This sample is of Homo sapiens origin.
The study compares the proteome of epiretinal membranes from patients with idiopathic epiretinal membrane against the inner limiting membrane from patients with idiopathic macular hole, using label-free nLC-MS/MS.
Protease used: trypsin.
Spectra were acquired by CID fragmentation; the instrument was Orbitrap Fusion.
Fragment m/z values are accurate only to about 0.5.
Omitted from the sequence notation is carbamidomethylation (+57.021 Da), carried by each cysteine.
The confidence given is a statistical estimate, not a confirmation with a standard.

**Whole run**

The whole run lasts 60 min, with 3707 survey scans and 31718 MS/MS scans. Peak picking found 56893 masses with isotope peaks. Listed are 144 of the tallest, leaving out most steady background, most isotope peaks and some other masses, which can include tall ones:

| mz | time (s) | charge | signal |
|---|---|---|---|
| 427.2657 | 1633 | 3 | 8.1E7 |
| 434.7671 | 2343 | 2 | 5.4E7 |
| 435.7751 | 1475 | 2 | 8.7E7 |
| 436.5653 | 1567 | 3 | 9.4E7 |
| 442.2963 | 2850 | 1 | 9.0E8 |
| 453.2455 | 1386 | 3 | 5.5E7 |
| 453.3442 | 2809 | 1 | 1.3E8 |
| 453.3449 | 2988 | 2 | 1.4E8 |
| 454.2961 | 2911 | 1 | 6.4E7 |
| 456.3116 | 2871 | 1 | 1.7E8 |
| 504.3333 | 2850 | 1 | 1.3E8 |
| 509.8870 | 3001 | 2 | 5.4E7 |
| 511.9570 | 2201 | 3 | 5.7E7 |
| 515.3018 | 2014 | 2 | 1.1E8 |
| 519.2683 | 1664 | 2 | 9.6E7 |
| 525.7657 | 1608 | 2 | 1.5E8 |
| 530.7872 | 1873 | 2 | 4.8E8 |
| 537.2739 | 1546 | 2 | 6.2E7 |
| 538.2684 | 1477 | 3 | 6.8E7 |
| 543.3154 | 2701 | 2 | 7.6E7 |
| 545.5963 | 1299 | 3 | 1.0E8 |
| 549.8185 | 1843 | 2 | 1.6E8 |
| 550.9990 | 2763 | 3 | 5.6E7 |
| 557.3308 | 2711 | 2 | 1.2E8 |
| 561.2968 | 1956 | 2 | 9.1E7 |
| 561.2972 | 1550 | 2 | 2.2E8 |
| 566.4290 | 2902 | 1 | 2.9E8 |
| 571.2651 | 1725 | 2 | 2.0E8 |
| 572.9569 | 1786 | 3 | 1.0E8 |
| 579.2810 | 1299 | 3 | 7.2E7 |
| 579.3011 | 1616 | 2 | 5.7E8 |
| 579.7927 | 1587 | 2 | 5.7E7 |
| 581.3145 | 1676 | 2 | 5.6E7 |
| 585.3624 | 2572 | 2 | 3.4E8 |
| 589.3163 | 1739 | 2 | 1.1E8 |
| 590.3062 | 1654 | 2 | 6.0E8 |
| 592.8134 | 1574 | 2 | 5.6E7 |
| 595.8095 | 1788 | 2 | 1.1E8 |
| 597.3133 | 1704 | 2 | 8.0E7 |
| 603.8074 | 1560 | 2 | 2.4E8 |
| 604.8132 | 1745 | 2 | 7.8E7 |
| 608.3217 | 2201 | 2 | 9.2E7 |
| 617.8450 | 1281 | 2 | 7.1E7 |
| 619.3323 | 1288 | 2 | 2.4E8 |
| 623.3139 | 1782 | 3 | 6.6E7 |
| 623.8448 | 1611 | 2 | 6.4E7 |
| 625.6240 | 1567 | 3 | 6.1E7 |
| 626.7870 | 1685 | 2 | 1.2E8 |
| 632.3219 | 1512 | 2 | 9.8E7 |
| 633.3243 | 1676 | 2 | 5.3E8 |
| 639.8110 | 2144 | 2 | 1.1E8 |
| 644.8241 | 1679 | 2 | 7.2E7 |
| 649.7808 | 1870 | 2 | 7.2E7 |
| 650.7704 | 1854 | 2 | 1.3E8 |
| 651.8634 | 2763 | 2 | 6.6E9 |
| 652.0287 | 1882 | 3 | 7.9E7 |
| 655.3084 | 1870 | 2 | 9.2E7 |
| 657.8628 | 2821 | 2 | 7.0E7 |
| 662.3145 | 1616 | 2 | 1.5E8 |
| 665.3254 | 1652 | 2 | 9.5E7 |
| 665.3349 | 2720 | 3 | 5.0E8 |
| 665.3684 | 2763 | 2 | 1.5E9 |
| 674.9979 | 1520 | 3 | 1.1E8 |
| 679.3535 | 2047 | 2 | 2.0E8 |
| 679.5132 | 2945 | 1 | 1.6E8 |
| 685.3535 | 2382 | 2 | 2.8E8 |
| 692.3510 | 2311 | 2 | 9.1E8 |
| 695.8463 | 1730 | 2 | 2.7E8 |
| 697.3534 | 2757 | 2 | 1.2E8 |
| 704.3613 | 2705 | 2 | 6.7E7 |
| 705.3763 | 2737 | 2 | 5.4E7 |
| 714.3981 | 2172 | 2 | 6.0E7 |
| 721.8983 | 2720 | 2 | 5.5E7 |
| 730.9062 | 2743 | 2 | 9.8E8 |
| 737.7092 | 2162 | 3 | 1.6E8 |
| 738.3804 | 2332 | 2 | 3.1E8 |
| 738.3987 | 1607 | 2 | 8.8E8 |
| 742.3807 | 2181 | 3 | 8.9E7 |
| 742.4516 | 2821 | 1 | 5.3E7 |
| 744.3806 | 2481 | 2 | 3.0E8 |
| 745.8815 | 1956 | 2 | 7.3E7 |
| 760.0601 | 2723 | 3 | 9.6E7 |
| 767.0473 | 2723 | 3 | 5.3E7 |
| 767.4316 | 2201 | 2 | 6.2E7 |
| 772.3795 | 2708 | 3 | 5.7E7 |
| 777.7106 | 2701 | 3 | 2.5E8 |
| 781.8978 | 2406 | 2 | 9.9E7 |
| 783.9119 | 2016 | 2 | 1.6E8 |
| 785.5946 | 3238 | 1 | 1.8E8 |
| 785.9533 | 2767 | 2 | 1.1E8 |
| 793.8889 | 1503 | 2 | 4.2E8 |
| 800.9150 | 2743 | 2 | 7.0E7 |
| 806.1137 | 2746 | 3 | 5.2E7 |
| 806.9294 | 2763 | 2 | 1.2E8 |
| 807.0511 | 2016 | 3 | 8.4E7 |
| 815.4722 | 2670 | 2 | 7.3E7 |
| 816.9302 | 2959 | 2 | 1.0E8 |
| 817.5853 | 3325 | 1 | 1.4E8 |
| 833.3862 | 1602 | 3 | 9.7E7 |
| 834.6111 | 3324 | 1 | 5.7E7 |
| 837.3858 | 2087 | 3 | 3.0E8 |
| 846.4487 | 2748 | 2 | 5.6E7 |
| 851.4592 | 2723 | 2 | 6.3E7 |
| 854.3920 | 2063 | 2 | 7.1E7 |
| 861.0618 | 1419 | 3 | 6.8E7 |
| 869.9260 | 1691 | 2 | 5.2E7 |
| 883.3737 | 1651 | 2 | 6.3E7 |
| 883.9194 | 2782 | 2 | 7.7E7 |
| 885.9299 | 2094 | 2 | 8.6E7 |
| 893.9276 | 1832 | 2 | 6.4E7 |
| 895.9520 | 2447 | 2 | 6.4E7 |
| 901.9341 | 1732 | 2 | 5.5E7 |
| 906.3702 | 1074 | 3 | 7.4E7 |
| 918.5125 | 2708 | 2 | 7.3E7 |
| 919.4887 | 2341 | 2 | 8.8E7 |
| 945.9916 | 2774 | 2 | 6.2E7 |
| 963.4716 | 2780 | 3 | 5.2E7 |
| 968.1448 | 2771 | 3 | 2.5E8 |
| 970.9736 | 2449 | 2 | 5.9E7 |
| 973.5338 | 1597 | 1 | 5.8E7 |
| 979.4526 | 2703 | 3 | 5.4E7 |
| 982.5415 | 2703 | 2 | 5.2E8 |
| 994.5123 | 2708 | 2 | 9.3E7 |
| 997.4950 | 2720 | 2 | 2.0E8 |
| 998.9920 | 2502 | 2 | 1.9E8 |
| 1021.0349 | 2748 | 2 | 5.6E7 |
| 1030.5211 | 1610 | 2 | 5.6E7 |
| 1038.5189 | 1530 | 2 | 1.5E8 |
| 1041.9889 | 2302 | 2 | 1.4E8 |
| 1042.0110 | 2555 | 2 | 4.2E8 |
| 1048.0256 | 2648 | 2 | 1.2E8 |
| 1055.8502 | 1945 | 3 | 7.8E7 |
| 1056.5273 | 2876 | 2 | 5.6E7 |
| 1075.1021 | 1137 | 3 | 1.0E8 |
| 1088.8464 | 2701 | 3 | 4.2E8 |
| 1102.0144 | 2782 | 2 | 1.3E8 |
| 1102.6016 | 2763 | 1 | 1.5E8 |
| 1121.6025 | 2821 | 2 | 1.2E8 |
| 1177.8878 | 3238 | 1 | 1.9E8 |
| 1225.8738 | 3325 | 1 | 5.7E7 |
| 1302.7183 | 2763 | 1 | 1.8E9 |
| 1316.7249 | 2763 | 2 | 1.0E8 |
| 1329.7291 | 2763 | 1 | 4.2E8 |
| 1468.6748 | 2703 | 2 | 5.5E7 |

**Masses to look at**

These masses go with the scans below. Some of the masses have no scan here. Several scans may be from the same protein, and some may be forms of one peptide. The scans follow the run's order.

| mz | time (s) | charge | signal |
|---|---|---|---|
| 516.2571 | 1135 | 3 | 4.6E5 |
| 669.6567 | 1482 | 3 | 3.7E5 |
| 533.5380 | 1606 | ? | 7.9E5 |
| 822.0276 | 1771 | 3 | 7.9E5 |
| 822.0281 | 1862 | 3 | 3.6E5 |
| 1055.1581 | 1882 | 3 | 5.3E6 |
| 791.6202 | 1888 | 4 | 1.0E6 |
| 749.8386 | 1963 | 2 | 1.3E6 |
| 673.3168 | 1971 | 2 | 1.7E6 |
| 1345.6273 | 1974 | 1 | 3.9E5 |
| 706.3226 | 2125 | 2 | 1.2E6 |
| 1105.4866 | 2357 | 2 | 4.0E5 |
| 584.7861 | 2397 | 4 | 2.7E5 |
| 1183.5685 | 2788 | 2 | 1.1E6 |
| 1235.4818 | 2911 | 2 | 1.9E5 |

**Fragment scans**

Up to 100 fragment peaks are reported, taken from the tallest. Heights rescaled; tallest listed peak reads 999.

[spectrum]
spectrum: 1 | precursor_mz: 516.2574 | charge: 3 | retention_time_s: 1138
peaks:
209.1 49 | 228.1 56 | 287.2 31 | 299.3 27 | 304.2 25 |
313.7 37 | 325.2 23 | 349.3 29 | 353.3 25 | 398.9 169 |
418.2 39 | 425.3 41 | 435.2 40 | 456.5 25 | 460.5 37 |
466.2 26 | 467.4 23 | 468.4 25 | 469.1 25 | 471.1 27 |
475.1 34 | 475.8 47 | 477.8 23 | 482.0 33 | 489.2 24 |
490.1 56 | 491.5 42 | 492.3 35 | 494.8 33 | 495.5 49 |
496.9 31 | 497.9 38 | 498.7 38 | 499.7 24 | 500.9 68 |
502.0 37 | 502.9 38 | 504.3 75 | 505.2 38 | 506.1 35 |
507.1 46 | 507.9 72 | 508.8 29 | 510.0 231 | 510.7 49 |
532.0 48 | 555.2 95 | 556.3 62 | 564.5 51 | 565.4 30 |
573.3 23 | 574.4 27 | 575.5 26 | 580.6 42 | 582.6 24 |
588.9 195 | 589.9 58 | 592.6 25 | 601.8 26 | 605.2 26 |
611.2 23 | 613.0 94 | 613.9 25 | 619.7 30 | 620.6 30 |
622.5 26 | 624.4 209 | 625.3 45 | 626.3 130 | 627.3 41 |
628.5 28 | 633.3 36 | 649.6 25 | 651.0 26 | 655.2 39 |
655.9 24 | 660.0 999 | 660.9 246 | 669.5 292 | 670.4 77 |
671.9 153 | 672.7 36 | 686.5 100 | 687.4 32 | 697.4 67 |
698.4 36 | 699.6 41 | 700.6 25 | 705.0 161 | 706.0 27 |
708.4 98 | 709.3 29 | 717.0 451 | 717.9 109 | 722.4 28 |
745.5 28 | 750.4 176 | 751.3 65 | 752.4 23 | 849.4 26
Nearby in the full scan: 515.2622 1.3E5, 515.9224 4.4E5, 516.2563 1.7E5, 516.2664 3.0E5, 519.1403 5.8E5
Shortlist: {"HALLEADVAAHQDR selected as M+1": "85%", "other": "15%"}
Source protein: Spectrin alpha chain, non-erythrocytic 1 (SPTAN1, Q13813)
Explained peaks: 209.1 is b2; 398.9 is y7++; 418.2 is y3; 435.2 is b4; 510.0 is parent-H2O+++; 555.2 is y4; 613.0 is y11++; 626.3 is y5; 627.3 is y5 13C; 669.5 is y12++; 686.5 is b13++; 697.4 is y6; 698.4 is y6 13C; 705.0 is y13++; 750.4 is b7; 751.3 is b7 13C; 849.4 is b8

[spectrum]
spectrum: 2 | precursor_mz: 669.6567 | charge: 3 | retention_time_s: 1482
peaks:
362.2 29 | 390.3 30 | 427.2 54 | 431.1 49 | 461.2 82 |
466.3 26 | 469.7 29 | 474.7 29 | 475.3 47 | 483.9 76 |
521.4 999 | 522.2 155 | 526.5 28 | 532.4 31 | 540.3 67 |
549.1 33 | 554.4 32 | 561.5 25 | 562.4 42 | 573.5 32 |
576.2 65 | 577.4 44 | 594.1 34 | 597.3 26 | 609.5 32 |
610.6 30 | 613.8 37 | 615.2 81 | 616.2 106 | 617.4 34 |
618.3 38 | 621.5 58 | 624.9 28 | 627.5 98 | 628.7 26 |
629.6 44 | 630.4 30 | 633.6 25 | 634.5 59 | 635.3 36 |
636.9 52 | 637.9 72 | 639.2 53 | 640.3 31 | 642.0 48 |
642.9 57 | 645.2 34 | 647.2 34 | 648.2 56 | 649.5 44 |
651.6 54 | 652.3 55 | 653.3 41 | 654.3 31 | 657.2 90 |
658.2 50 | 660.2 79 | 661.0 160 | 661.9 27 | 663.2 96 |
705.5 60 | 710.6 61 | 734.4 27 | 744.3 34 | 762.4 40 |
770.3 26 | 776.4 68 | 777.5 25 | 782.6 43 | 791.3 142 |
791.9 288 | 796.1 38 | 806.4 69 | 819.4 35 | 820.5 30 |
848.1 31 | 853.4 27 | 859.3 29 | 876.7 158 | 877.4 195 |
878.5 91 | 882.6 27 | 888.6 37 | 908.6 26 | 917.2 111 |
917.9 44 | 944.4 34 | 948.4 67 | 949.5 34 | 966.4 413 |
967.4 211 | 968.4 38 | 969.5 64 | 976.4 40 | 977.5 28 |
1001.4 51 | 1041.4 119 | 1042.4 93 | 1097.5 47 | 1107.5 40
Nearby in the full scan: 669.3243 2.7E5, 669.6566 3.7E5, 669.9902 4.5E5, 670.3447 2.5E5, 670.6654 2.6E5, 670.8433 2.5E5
Shortlist: {"AVHSQDQSIPPCPQTWR": "99%"}
Source protein: Collagen alpha-4(IV) chain (COL4A4, P53420)
Explained peaks: 521.4 is y8++; 661.0 is b12++; 853.4 is b8; 917.2 is b16++; 944.4 is y7; 966.4 is b9; 967.4 is b9 13C; 1041.4 is y8; 1042.4 is y8 13C

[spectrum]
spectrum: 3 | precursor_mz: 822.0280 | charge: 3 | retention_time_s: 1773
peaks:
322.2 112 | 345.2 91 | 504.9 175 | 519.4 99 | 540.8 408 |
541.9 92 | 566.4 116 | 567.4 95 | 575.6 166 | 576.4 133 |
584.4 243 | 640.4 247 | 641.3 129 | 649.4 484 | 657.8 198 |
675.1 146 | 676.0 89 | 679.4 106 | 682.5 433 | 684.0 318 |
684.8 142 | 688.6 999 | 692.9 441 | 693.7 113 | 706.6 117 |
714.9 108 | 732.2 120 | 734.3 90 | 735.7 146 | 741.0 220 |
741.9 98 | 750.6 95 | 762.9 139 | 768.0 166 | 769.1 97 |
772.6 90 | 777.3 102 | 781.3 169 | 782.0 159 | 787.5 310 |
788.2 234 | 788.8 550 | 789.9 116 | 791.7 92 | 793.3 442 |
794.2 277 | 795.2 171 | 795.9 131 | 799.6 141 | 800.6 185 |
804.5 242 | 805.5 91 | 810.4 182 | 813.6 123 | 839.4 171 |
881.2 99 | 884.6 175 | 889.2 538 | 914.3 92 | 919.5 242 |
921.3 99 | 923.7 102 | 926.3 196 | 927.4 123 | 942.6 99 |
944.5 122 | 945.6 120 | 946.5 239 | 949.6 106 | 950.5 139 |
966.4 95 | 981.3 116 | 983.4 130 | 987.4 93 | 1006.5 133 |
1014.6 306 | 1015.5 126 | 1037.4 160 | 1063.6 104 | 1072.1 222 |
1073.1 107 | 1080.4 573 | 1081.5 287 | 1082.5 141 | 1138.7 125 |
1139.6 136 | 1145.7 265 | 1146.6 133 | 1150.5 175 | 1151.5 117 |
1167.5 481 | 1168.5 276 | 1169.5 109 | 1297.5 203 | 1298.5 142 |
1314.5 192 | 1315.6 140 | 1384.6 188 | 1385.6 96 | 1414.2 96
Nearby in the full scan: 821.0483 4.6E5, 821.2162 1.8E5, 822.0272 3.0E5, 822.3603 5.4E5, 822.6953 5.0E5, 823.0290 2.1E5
Shortlist: {"HTGAGDQGGGQALM(+15.99)SPGSCLEDFR": "99%"}
Source protein: Collagen alpha-4(IV) chain (COL4A4, P53420)
Explained peaks: 322.2 is y2; 519.4 is b12++; 540.8 is y9++; 566.4 is y4; 649.4 is b14++; 679.4 is y5; 684.0 is b15-H2O++; 692.9 is b15++; 781.3 is b9; 839.4 is y6; 926.3 is y7; 927.4 is y7 13C; 966.4 is b11; 983.4 is y8; 1014.6 is b21++; 1037.4 is b12; 1072.1 is b22++; 1080.4 is y9; 1081.5 is y9 13C; 1145.7 is b23++; 1150.5 is b13 or y10-NH3; 1167.5 is y10; 1168.5 is y10 13C; 1297.5 is b14 or y11-NH3; 1314.5 is y11; 1315.6 is y11 13C; 1384.6 is b15; 1385.6 is b15 13C

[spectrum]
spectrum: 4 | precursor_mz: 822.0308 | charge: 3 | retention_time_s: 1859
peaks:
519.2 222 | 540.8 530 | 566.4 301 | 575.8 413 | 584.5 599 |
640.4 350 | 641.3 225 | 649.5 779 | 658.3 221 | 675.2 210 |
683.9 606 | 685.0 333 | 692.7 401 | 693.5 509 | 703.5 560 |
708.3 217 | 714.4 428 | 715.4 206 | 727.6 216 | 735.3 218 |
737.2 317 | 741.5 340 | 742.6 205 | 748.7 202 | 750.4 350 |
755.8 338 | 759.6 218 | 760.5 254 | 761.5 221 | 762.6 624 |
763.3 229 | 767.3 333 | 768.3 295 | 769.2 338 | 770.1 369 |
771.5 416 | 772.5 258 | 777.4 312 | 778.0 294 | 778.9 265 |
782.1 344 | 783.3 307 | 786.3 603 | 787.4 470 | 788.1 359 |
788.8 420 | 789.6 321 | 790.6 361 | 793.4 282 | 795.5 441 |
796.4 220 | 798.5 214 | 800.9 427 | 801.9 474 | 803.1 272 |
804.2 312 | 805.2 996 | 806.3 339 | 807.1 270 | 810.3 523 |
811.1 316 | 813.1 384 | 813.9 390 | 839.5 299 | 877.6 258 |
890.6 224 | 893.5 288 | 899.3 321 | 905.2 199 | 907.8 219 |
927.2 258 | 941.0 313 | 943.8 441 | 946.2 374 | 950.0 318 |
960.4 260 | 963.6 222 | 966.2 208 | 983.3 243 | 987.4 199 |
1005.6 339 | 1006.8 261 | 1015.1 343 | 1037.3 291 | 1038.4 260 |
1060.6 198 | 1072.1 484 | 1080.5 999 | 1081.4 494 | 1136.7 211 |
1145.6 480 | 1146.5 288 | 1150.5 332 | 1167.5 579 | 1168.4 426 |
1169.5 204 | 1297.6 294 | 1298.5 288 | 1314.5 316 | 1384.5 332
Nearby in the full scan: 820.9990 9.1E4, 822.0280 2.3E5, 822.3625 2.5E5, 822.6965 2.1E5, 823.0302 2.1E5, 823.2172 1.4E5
The same precursor as scan 3. Shared peaks include that scan's b22++, b23++, y4, y6, y8, y9, y10 and y11.
Shortlist: {"HTGAGDQGGGQALM(+15.99)SPGSCLEDFR": "99%"}
Source protein: Collagen alpha-4(IV) chain (COL4A4, P53420)
Explained peaks: 519.2 is b12++; 566.4 is y4; 575.8 is b13++; 649.5 is b14++; 692.7 is b15++; 714.4 is y12++; 741.5 is b16++; 763.3 is b9-H2O; 770.1 is b17++; 839.5 is y6; 893.5 is b19++; 899.3 is y17++; 950.0 is b20++; 963.6 is y18++; 983.3 is y8; 1037.3 is b12; 1072.1 is b22++; 1080.5 is y9; 1081.4 is y9 13C; 1136.7 is b23-H2O++; 1145.6 is b23++; 1150.5 is b13; 1167.5 is y10; 1168.4 is y10 13C; 1297.6 is b14; 1298.5 is b14 13C; 1314.5 is y11; 1384.5 is b15

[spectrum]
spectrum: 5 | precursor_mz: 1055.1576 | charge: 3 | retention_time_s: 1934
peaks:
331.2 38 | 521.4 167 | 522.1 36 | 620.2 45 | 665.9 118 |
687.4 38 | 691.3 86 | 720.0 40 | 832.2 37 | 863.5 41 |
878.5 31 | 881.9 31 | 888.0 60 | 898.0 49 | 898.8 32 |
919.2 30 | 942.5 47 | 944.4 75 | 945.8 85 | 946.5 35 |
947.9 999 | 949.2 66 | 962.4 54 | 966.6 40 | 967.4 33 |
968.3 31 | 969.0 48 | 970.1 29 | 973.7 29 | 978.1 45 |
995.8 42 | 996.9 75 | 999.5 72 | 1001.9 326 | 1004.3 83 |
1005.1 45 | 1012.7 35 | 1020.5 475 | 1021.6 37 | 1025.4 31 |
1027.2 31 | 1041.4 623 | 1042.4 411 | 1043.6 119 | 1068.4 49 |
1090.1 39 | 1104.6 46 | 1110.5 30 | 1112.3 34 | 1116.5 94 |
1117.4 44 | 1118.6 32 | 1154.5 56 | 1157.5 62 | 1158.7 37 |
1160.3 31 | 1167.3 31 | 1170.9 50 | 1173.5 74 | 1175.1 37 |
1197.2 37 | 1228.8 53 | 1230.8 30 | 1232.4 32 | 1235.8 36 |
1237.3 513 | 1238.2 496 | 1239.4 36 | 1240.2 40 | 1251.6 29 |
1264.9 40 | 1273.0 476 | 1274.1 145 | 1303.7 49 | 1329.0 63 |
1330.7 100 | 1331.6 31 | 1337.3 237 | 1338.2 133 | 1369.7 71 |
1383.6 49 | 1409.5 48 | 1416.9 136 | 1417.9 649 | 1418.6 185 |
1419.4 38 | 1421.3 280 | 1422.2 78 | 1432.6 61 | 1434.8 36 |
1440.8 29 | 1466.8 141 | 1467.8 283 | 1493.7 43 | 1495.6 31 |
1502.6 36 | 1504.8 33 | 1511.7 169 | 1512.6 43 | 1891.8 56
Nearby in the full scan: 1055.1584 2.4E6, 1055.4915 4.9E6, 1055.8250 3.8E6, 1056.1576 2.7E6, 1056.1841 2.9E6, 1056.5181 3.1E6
Compared with scan 2, this peptide measures about 1156.50 Da heavier. Shared peaks include scan 2's y7, y8 and y8++.
Shortlist: {"CAVCEAPAQAVAVHSQDQSIPPCPQTWR": "99%"}
Source protein: Collagen alpha-4(IV) chain (COL4A4, P53420)
Explained peaks: 331.2 is b3; 521.4 is y8++; 620.2 is b5; 687.4 is y5; 691.3 is b6; 898.0 is b17++; 919.2 is y15++; 944.4 is y7; 1001.9 is y27+++; 1004.3 is y17++; 1041.4 is y8; 1042.4 is y8 13C; 1154.5 is y9; 1157.5 is b11; 1237.3 is y22++; 1273.0 is y23++; 1337.3 is y24++; 1369.7 is y11; 1416.9 is y25++; 1466.8 is y26++; 1467.8 is y12-NH3

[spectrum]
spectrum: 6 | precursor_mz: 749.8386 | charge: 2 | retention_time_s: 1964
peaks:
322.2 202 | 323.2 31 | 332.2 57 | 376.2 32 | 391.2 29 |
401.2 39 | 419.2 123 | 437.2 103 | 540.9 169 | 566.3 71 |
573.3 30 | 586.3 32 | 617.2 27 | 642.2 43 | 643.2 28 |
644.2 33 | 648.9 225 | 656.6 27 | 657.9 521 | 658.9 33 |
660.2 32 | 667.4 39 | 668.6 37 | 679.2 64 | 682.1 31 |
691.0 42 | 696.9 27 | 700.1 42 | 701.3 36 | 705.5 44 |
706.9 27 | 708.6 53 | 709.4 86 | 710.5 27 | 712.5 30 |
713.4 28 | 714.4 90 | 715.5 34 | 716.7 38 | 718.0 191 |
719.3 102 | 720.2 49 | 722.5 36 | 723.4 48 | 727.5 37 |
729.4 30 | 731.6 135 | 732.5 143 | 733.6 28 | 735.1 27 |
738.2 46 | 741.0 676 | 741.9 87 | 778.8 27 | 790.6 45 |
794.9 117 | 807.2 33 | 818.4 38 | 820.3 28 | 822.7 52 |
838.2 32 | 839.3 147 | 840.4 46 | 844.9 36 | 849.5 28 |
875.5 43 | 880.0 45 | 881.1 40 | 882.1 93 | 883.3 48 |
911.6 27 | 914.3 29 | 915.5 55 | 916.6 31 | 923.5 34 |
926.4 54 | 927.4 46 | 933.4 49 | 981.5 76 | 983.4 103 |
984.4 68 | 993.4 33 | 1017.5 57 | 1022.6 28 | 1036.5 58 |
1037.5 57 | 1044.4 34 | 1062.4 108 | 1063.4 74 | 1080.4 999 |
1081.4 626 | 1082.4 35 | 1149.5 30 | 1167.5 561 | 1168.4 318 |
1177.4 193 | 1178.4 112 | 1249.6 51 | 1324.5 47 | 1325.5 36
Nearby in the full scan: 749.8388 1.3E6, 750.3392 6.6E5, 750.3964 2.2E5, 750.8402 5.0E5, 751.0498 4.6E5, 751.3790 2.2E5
Compared with scan 3, this peptide measures about 965.40 Da lighter. The peaks in common include scan 3's y4, y5, y6, y7, y8, y9, y9++ and y10. Shifted by that mass: scan 3's b15 to 419.2 (b4 here).
Shortlist: {"ALM(+15.99)SPGSCLEDFR": "99%"}
Source protein: Collagen alpha-4(IV) chain (COL4A4, P53420)
Explained peaks: 322.2 is y2; 332.2 is b3; 391.2 is a4; 401.2 is b4-H2O; 419.2 is b4; 437.2 is y3; 540.9 is y9++; 566.3 is y4; 573.3 is b6; 642.2 is b7-H2O; 648.9 is y11-H2O++; 657.9 is y11++; 660.2 is b7; 679.2 is y5; 714.4 is y12++; 741.0 is parent-H2O++; 820.3 is b8; 839.3 is y6; 840.4 is y6 13C; 926.4 is y7; 933.4 is b9; 983.4 is y8; 984.4 is y8 13C; 1044.4 is b10-H2O; 1062.4 is b10; 1080.4 is y9; 1081.4 is y9 13C; 1167.5 is y10; 1168.4 is y10 13C; 1177.4 is b11; 1178.4 is b11 13C; 1324.5 is b12; 1325.5 is b12 13C

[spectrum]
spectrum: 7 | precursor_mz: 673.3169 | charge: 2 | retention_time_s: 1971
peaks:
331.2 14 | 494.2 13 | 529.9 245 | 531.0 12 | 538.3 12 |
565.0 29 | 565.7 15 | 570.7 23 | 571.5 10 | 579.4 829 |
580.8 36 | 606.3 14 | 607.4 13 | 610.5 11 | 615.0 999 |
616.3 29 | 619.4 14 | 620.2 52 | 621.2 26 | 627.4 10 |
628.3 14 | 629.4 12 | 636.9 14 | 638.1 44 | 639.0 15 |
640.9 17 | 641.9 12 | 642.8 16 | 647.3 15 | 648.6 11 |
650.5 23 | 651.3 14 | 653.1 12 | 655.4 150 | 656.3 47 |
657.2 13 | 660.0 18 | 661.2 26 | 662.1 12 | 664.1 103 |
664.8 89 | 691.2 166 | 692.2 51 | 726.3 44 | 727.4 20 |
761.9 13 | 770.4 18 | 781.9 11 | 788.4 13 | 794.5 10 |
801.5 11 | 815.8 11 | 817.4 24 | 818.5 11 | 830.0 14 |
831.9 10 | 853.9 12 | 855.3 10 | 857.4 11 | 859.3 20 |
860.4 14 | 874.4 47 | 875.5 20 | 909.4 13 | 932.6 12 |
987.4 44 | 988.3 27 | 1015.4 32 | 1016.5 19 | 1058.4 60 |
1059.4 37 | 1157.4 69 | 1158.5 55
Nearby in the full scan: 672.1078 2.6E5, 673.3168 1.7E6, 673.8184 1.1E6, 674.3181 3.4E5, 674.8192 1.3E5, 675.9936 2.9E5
Against scan 5, this peptide measures about 1817.83 Da lighter. Shared peaks include scan 5's b5, b6 and b11.
Shortlist: {"CAVCEAPAQAVAV": "99%"}
Source protein: Collagen alpha-4(IV) chain (COL4A4, P53420)
Explained peaks: 620.2 is b5; 621.2 is b5 13C; 655.4 is y7; 656.3 is y7 13C; 664.1 is parent-H2O++; 691.2 is b6; 692.2 is b6 13C; 726.3 is y8; 727.4 is y8 13C; 859.3 is b8; 860.4 is b8 13C; 987.4 is b9; 988.3 is b9 13C; 1015.4 is y10; 1016.5 is y10 13C; 1058.4 is b10; 1059.4 is b10 13C; 1157.4 is b11; 1158.5 is b11 13C

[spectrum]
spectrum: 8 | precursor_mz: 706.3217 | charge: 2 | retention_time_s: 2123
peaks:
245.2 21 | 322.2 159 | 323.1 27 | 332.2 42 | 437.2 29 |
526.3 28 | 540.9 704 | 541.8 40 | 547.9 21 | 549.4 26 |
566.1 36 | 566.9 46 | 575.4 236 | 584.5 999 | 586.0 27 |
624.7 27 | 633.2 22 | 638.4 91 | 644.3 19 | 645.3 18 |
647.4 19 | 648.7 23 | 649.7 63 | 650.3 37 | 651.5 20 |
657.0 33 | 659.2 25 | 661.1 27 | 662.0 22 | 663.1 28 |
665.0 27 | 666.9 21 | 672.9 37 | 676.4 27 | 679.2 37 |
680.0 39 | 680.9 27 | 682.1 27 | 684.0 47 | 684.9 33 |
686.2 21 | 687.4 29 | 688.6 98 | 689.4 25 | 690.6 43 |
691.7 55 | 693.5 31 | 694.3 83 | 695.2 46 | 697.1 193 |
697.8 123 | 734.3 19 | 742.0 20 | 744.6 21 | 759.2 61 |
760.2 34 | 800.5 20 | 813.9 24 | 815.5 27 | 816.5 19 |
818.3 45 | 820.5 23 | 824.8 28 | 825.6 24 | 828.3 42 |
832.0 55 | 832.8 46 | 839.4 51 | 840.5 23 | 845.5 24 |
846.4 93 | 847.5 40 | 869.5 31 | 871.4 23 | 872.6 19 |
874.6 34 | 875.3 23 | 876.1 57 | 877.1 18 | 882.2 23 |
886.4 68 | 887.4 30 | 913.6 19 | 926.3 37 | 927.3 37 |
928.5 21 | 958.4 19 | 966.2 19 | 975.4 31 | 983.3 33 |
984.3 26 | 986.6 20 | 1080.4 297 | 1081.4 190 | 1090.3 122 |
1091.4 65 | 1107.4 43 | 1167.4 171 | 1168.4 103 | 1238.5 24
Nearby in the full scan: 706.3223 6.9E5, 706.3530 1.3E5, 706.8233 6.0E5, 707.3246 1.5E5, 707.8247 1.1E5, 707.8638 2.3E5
Relative to scan 6, this peptide measures about 87.03 Da lighter. Recurring here: scan 6's y3, y4, y6, y7, y8, y9, y9++ and y10. Shifted by that mass: scan 6's b3 to 245.2 (b2 here), b4 to 332.2 (b3 here), b9 to 846.4 (b8 here), b10 to 975.4 (b9 here), b11 to 1090.3 (b10 here).
Shortlist: {"LMSPGSCLEDFR": "99%"}
Source protein: Collagen alpha-4(IV) chain (COL4A4, P53420)
Explained peaks: 245.2 is b2; 322.2 is y2; 332.2 is b3; 437.2 is y3; 540.9 is y9++; 566.1 is y4; 575.4 is y10-H2O++; 584.5 is y10++; 697.1 is parent-H2O++; 818.3 is a8; 828.3 is b8-H2O; 839.4 is y6; 840.5 is y6 13C; 846.4 is b8; 847.5 is b8 13C; 926.3 is y7; 975.4 is b9; 983.3 is y8; 1080.4 is y9; 1081.4 is y9 13C; 1090.3 is b10; 1091.4 is b10 13C; 1167.4 is y10; 1168.4 is y10 13C

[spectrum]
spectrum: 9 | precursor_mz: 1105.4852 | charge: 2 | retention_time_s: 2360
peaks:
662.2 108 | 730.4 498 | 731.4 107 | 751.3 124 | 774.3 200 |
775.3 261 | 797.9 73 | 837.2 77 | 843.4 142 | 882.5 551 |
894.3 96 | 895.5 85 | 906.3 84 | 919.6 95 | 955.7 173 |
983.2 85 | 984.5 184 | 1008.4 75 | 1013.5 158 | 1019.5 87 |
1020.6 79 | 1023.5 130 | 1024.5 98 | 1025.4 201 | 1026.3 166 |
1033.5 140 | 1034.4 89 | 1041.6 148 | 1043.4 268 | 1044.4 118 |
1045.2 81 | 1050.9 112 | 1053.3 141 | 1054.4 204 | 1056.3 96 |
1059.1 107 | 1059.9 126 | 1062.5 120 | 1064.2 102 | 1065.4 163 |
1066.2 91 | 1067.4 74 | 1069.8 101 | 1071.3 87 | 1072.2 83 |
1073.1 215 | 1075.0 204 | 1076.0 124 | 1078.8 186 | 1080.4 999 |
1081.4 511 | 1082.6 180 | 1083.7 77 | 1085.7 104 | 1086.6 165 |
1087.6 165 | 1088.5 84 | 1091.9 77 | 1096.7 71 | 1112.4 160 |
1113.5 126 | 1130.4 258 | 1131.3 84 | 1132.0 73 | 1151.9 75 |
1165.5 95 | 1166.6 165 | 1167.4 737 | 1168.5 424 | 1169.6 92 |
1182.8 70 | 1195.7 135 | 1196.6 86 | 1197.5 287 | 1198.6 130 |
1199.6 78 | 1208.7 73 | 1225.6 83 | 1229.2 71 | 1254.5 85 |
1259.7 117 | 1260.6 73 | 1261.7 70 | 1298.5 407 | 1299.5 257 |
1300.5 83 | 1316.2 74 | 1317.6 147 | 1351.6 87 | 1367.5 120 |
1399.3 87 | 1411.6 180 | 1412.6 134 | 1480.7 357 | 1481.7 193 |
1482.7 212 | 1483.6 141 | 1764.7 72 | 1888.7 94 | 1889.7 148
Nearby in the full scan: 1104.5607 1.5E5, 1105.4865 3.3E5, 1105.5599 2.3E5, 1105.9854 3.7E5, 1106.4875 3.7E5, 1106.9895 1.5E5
Relative to scan 8, this peptide measures about 798.33 Da heavier. Recurring here: scan 8's y9 and y10. Moved by the same mass: that scan's b2 to 1043.4 (b12 here), b3 to 1130.4 (b13 here), b10 to 1888.7 (b20 here).
Shortlist: {"GAGDQGGGQALMSPGSCLEDFR": "90%"}
Source protein: Collagen alpha-4(IV) chain (COL4A4, P53420)
Explained peaks: 662.2 is y5-NH3; 882.5 is y17-H2O++; 894.3 is b11-H2O; 1025.4 is b12-H2O; 1026.3 is b12-H2O 13C; 1041.6 is y20++; 1043.4 is b12; 1044.4 is b12 13C; 1080.4 is y9; 1081.4 is y9 13C; 1112.4 is b13-H2O; 1113.5 is b13-H2O 13C; 1130.4 is b13; 1131.3 is b13 13C; 1167.4 is y10; 1168.5 is y10 13C; 1298.5 is y11; 1299.5 is y11 13C; 1411.6 is y12; 1412.6 is y12 13C; 1482.7 is y13; 1483.6 is y13 13C; 1764.7 is y17-NH3; 1888.7 is b20

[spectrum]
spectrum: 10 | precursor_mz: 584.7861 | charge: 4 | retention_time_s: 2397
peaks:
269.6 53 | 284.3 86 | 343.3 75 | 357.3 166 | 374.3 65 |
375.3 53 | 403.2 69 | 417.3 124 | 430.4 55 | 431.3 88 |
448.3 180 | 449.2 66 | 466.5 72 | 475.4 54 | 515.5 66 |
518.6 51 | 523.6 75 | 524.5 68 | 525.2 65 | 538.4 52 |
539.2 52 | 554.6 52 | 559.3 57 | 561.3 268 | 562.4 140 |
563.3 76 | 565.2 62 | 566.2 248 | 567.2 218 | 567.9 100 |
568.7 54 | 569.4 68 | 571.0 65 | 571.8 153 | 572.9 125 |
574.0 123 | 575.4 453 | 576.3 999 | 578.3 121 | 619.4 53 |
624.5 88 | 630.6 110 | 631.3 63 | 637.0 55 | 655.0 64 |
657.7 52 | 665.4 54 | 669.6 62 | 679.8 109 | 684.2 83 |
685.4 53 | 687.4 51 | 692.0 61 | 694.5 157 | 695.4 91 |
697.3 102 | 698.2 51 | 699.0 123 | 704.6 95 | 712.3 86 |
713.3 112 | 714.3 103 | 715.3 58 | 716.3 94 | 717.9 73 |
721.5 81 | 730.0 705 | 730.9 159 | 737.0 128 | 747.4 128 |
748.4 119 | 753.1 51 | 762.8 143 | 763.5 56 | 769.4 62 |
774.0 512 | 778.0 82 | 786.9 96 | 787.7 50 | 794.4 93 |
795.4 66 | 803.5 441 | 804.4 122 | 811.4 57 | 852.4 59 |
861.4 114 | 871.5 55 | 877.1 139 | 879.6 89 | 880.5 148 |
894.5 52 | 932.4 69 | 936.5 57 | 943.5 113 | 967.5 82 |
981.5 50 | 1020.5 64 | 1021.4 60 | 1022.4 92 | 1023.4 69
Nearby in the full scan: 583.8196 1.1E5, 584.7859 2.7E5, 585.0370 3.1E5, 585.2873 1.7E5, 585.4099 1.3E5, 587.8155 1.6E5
Shortlist: {"QGTCHFFAN(+0.98)KYSFWLTTVK": "98%"}
Source protein: Collagen alpha-4(IV) chain (COL4A4, P53420)
Explained peaks: 448.3 is y4; 449.2 is y4 13C; 561.3 is y5; 566.2 is b5-H2O; 684.2 is y16+++; 694.5 is y11++; 730.0 is y12++; 747.4 is y6; 803.5 is y13++; 861.4 is b7-NH3; 877.1 is y14++; 879.6 is b14-H2O++; 894.5 is y7; 981.5 is y8

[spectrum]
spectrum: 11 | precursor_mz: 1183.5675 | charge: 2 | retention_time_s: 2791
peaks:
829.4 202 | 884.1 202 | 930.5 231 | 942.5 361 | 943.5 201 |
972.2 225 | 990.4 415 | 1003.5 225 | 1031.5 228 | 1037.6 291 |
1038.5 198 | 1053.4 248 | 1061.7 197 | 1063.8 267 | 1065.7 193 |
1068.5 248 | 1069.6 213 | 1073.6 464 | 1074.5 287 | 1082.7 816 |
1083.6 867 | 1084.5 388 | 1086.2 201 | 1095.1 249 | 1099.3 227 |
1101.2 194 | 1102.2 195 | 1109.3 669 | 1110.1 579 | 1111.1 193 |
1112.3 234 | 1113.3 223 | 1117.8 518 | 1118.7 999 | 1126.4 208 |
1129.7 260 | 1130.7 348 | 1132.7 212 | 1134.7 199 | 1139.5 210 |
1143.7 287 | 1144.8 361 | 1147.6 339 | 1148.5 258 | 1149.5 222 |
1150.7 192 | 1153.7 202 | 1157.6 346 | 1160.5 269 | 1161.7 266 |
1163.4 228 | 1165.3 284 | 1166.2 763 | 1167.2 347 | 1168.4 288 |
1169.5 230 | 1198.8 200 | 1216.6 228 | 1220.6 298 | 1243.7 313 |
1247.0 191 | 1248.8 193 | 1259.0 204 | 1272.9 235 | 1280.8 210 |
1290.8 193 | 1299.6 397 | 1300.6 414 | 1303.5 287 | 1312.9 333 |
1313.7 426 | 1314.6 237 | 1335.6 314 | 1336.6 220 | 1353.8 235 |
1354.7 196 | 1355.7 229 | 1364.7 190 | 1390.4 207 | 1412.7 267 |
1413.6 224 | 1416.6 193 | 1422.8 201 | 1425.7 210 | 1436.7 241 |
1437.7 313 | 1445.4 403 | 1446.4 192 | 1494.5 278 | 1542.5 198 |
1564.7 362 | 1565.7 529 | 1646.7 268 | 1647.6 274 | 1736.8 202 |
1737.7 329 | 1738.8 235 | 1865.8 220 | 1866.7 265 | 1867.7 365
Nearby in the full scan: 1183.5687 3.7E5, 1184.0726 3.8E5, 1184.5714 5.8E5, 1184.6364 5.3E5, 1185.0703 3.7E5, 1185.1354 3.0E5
Shortlist: {"SLWIGYSFLMHTGAGDQGGGQAL": "99%"}
Source protein: Collagen alpha-4(IV) chain (COL4A4, P53420)
Explained peaks: 930.5 is y11; 1031.5 is y12; 1082.7 is b21++; 1083.6 is y21++; 1168.4 is y13; 1169.5 is y13 13C; 1198.8 is b10; 1299.6 is y14; 1335.6 is b11; 1336.6 is b11 13C; 1412.7 is y15; 1413.6 is y15 13C; 1436.7 is b12; 1564.7 is b14; 1646.7 is y17; 1647.6 is y17 13C; 1736.8 is b16

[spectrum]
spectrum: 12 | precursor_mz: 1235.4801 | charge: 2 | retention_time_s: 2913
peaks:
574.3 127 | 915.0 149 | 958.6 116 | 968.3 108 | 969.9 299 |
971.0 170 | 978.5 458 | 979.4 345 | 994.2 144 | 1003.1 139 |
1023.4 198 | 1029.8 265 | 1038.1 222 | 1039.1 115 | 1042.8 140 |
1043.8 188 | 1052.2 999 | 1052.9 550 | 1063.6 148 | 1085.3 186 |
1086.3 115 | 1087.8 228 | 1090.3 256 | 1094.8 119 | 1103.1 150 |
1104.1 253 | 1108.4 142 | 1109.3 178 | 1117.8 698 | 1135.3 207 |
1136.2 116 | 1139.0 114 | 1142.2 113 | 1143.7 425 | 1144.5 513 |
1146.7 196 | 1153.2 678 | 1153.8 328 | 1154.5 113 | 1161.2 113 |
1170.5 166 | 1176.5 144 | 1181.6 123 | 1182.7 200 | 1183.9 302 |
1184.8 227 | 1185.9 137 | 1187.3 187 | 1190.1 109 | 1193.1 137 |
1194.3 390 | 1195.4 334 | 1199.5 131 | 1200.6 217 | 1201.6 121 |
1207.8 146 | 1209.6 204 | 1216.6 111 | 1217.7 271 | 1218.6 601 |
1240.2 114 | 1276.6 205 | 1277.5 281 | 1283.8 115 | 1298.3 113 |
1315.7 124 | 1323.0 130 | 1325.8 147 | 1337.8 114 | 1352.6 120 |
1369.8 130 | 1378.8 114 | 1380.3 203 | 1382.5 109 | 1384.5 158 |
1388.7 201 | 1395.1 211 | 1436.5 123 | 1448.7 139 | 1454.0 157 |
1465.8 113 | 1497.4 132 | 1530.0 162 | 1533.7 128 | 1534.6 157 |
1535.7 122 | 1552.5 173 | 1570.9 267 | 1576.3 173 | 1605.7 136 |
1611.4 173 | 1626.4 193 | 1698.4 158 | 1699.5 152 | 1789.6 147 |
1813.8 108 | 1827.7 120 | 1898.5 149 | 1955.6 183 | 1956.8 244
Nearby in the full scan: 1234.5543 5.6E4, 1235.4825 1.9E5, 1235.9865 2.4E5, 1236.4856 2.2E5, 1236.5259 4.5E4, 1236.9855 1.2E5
Shortlist: {"VMETLDNDGDGECDFQEFMAF": "90%"}
Source protein: Protein S100-B (S100B, P04271)
Explained peaks: 574.3 is b5; 1090.3 is b10; 1176.5 is y9-H2O; 1194.3 is y9; 1195.4 is y9 13C; 1276.6 is b12; 1436.5 is b13; 1534.6 is b14-NH3 or y13-H2O; 1552.5 is y13; 1955.6 is b17; 1956.8 is b17 13C

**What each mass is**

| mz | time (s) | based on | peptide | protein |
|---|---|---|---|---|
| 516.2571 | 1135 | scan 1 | HALLEADVAAHQDR selected as M+1 | SPTAN1 |
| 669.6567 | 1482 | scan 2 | AVHSQDQSIPPCPQTWR | COL4A4 |
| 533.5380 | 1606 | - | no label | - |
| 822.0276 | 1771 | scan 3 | HTGAGDQGGGQALM(+15.99)SPGSCLEDFR | COL4A4 |
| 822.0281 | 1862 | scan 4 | HTGAGDQGGGQALM(+15.99)SPGSCLEDFR | COL4A4 |
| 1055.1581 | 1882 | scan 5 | CAVCEAPAQAVAVHSQDQSIPPCPQTWR | COL4A4 |
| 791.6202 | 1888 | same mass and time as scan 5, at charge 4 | CAVCEAPAQAVAVHSQDQSIPPCPQTWR | COL4A4 |
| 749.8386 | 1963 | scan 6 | ALM(+15.99)SPGSCLEDFR | COL4A4 |
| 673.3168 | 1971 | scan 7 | CAVCEAPAQAVAV | COL4A4 |
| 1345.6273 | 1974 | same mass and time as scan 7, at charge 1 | CAVCEAPAQAVAV | COL4A4 |
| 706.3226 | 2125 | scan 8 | LMSPGSCLEDFR | COL4A4 |
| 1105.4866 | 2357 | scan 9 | GAGDQGGGQALMSPGSCLEDFR | COL4A4 |
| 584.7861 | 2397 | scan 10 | QGTCHFFAN(+0.98)KYSFWLTTVK | COL4A4 |
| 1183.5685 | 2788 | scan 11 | SLWIGYSFLMHTGAGDQGGGQAL | COL4A4 |
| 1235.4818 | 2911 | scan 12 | VMETLDNDGDGECDFQEFMAF | S100B |

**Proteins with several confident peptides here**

- Scans 2, 3, 4, 5, 6, 7, 8, 9, 10 and 11: 9 peptides of Collagen alpha-4(IV) chain (COL4A4, P53420). These scans cover residues 1566-1627 and 1638-1656 of its 1690 residues.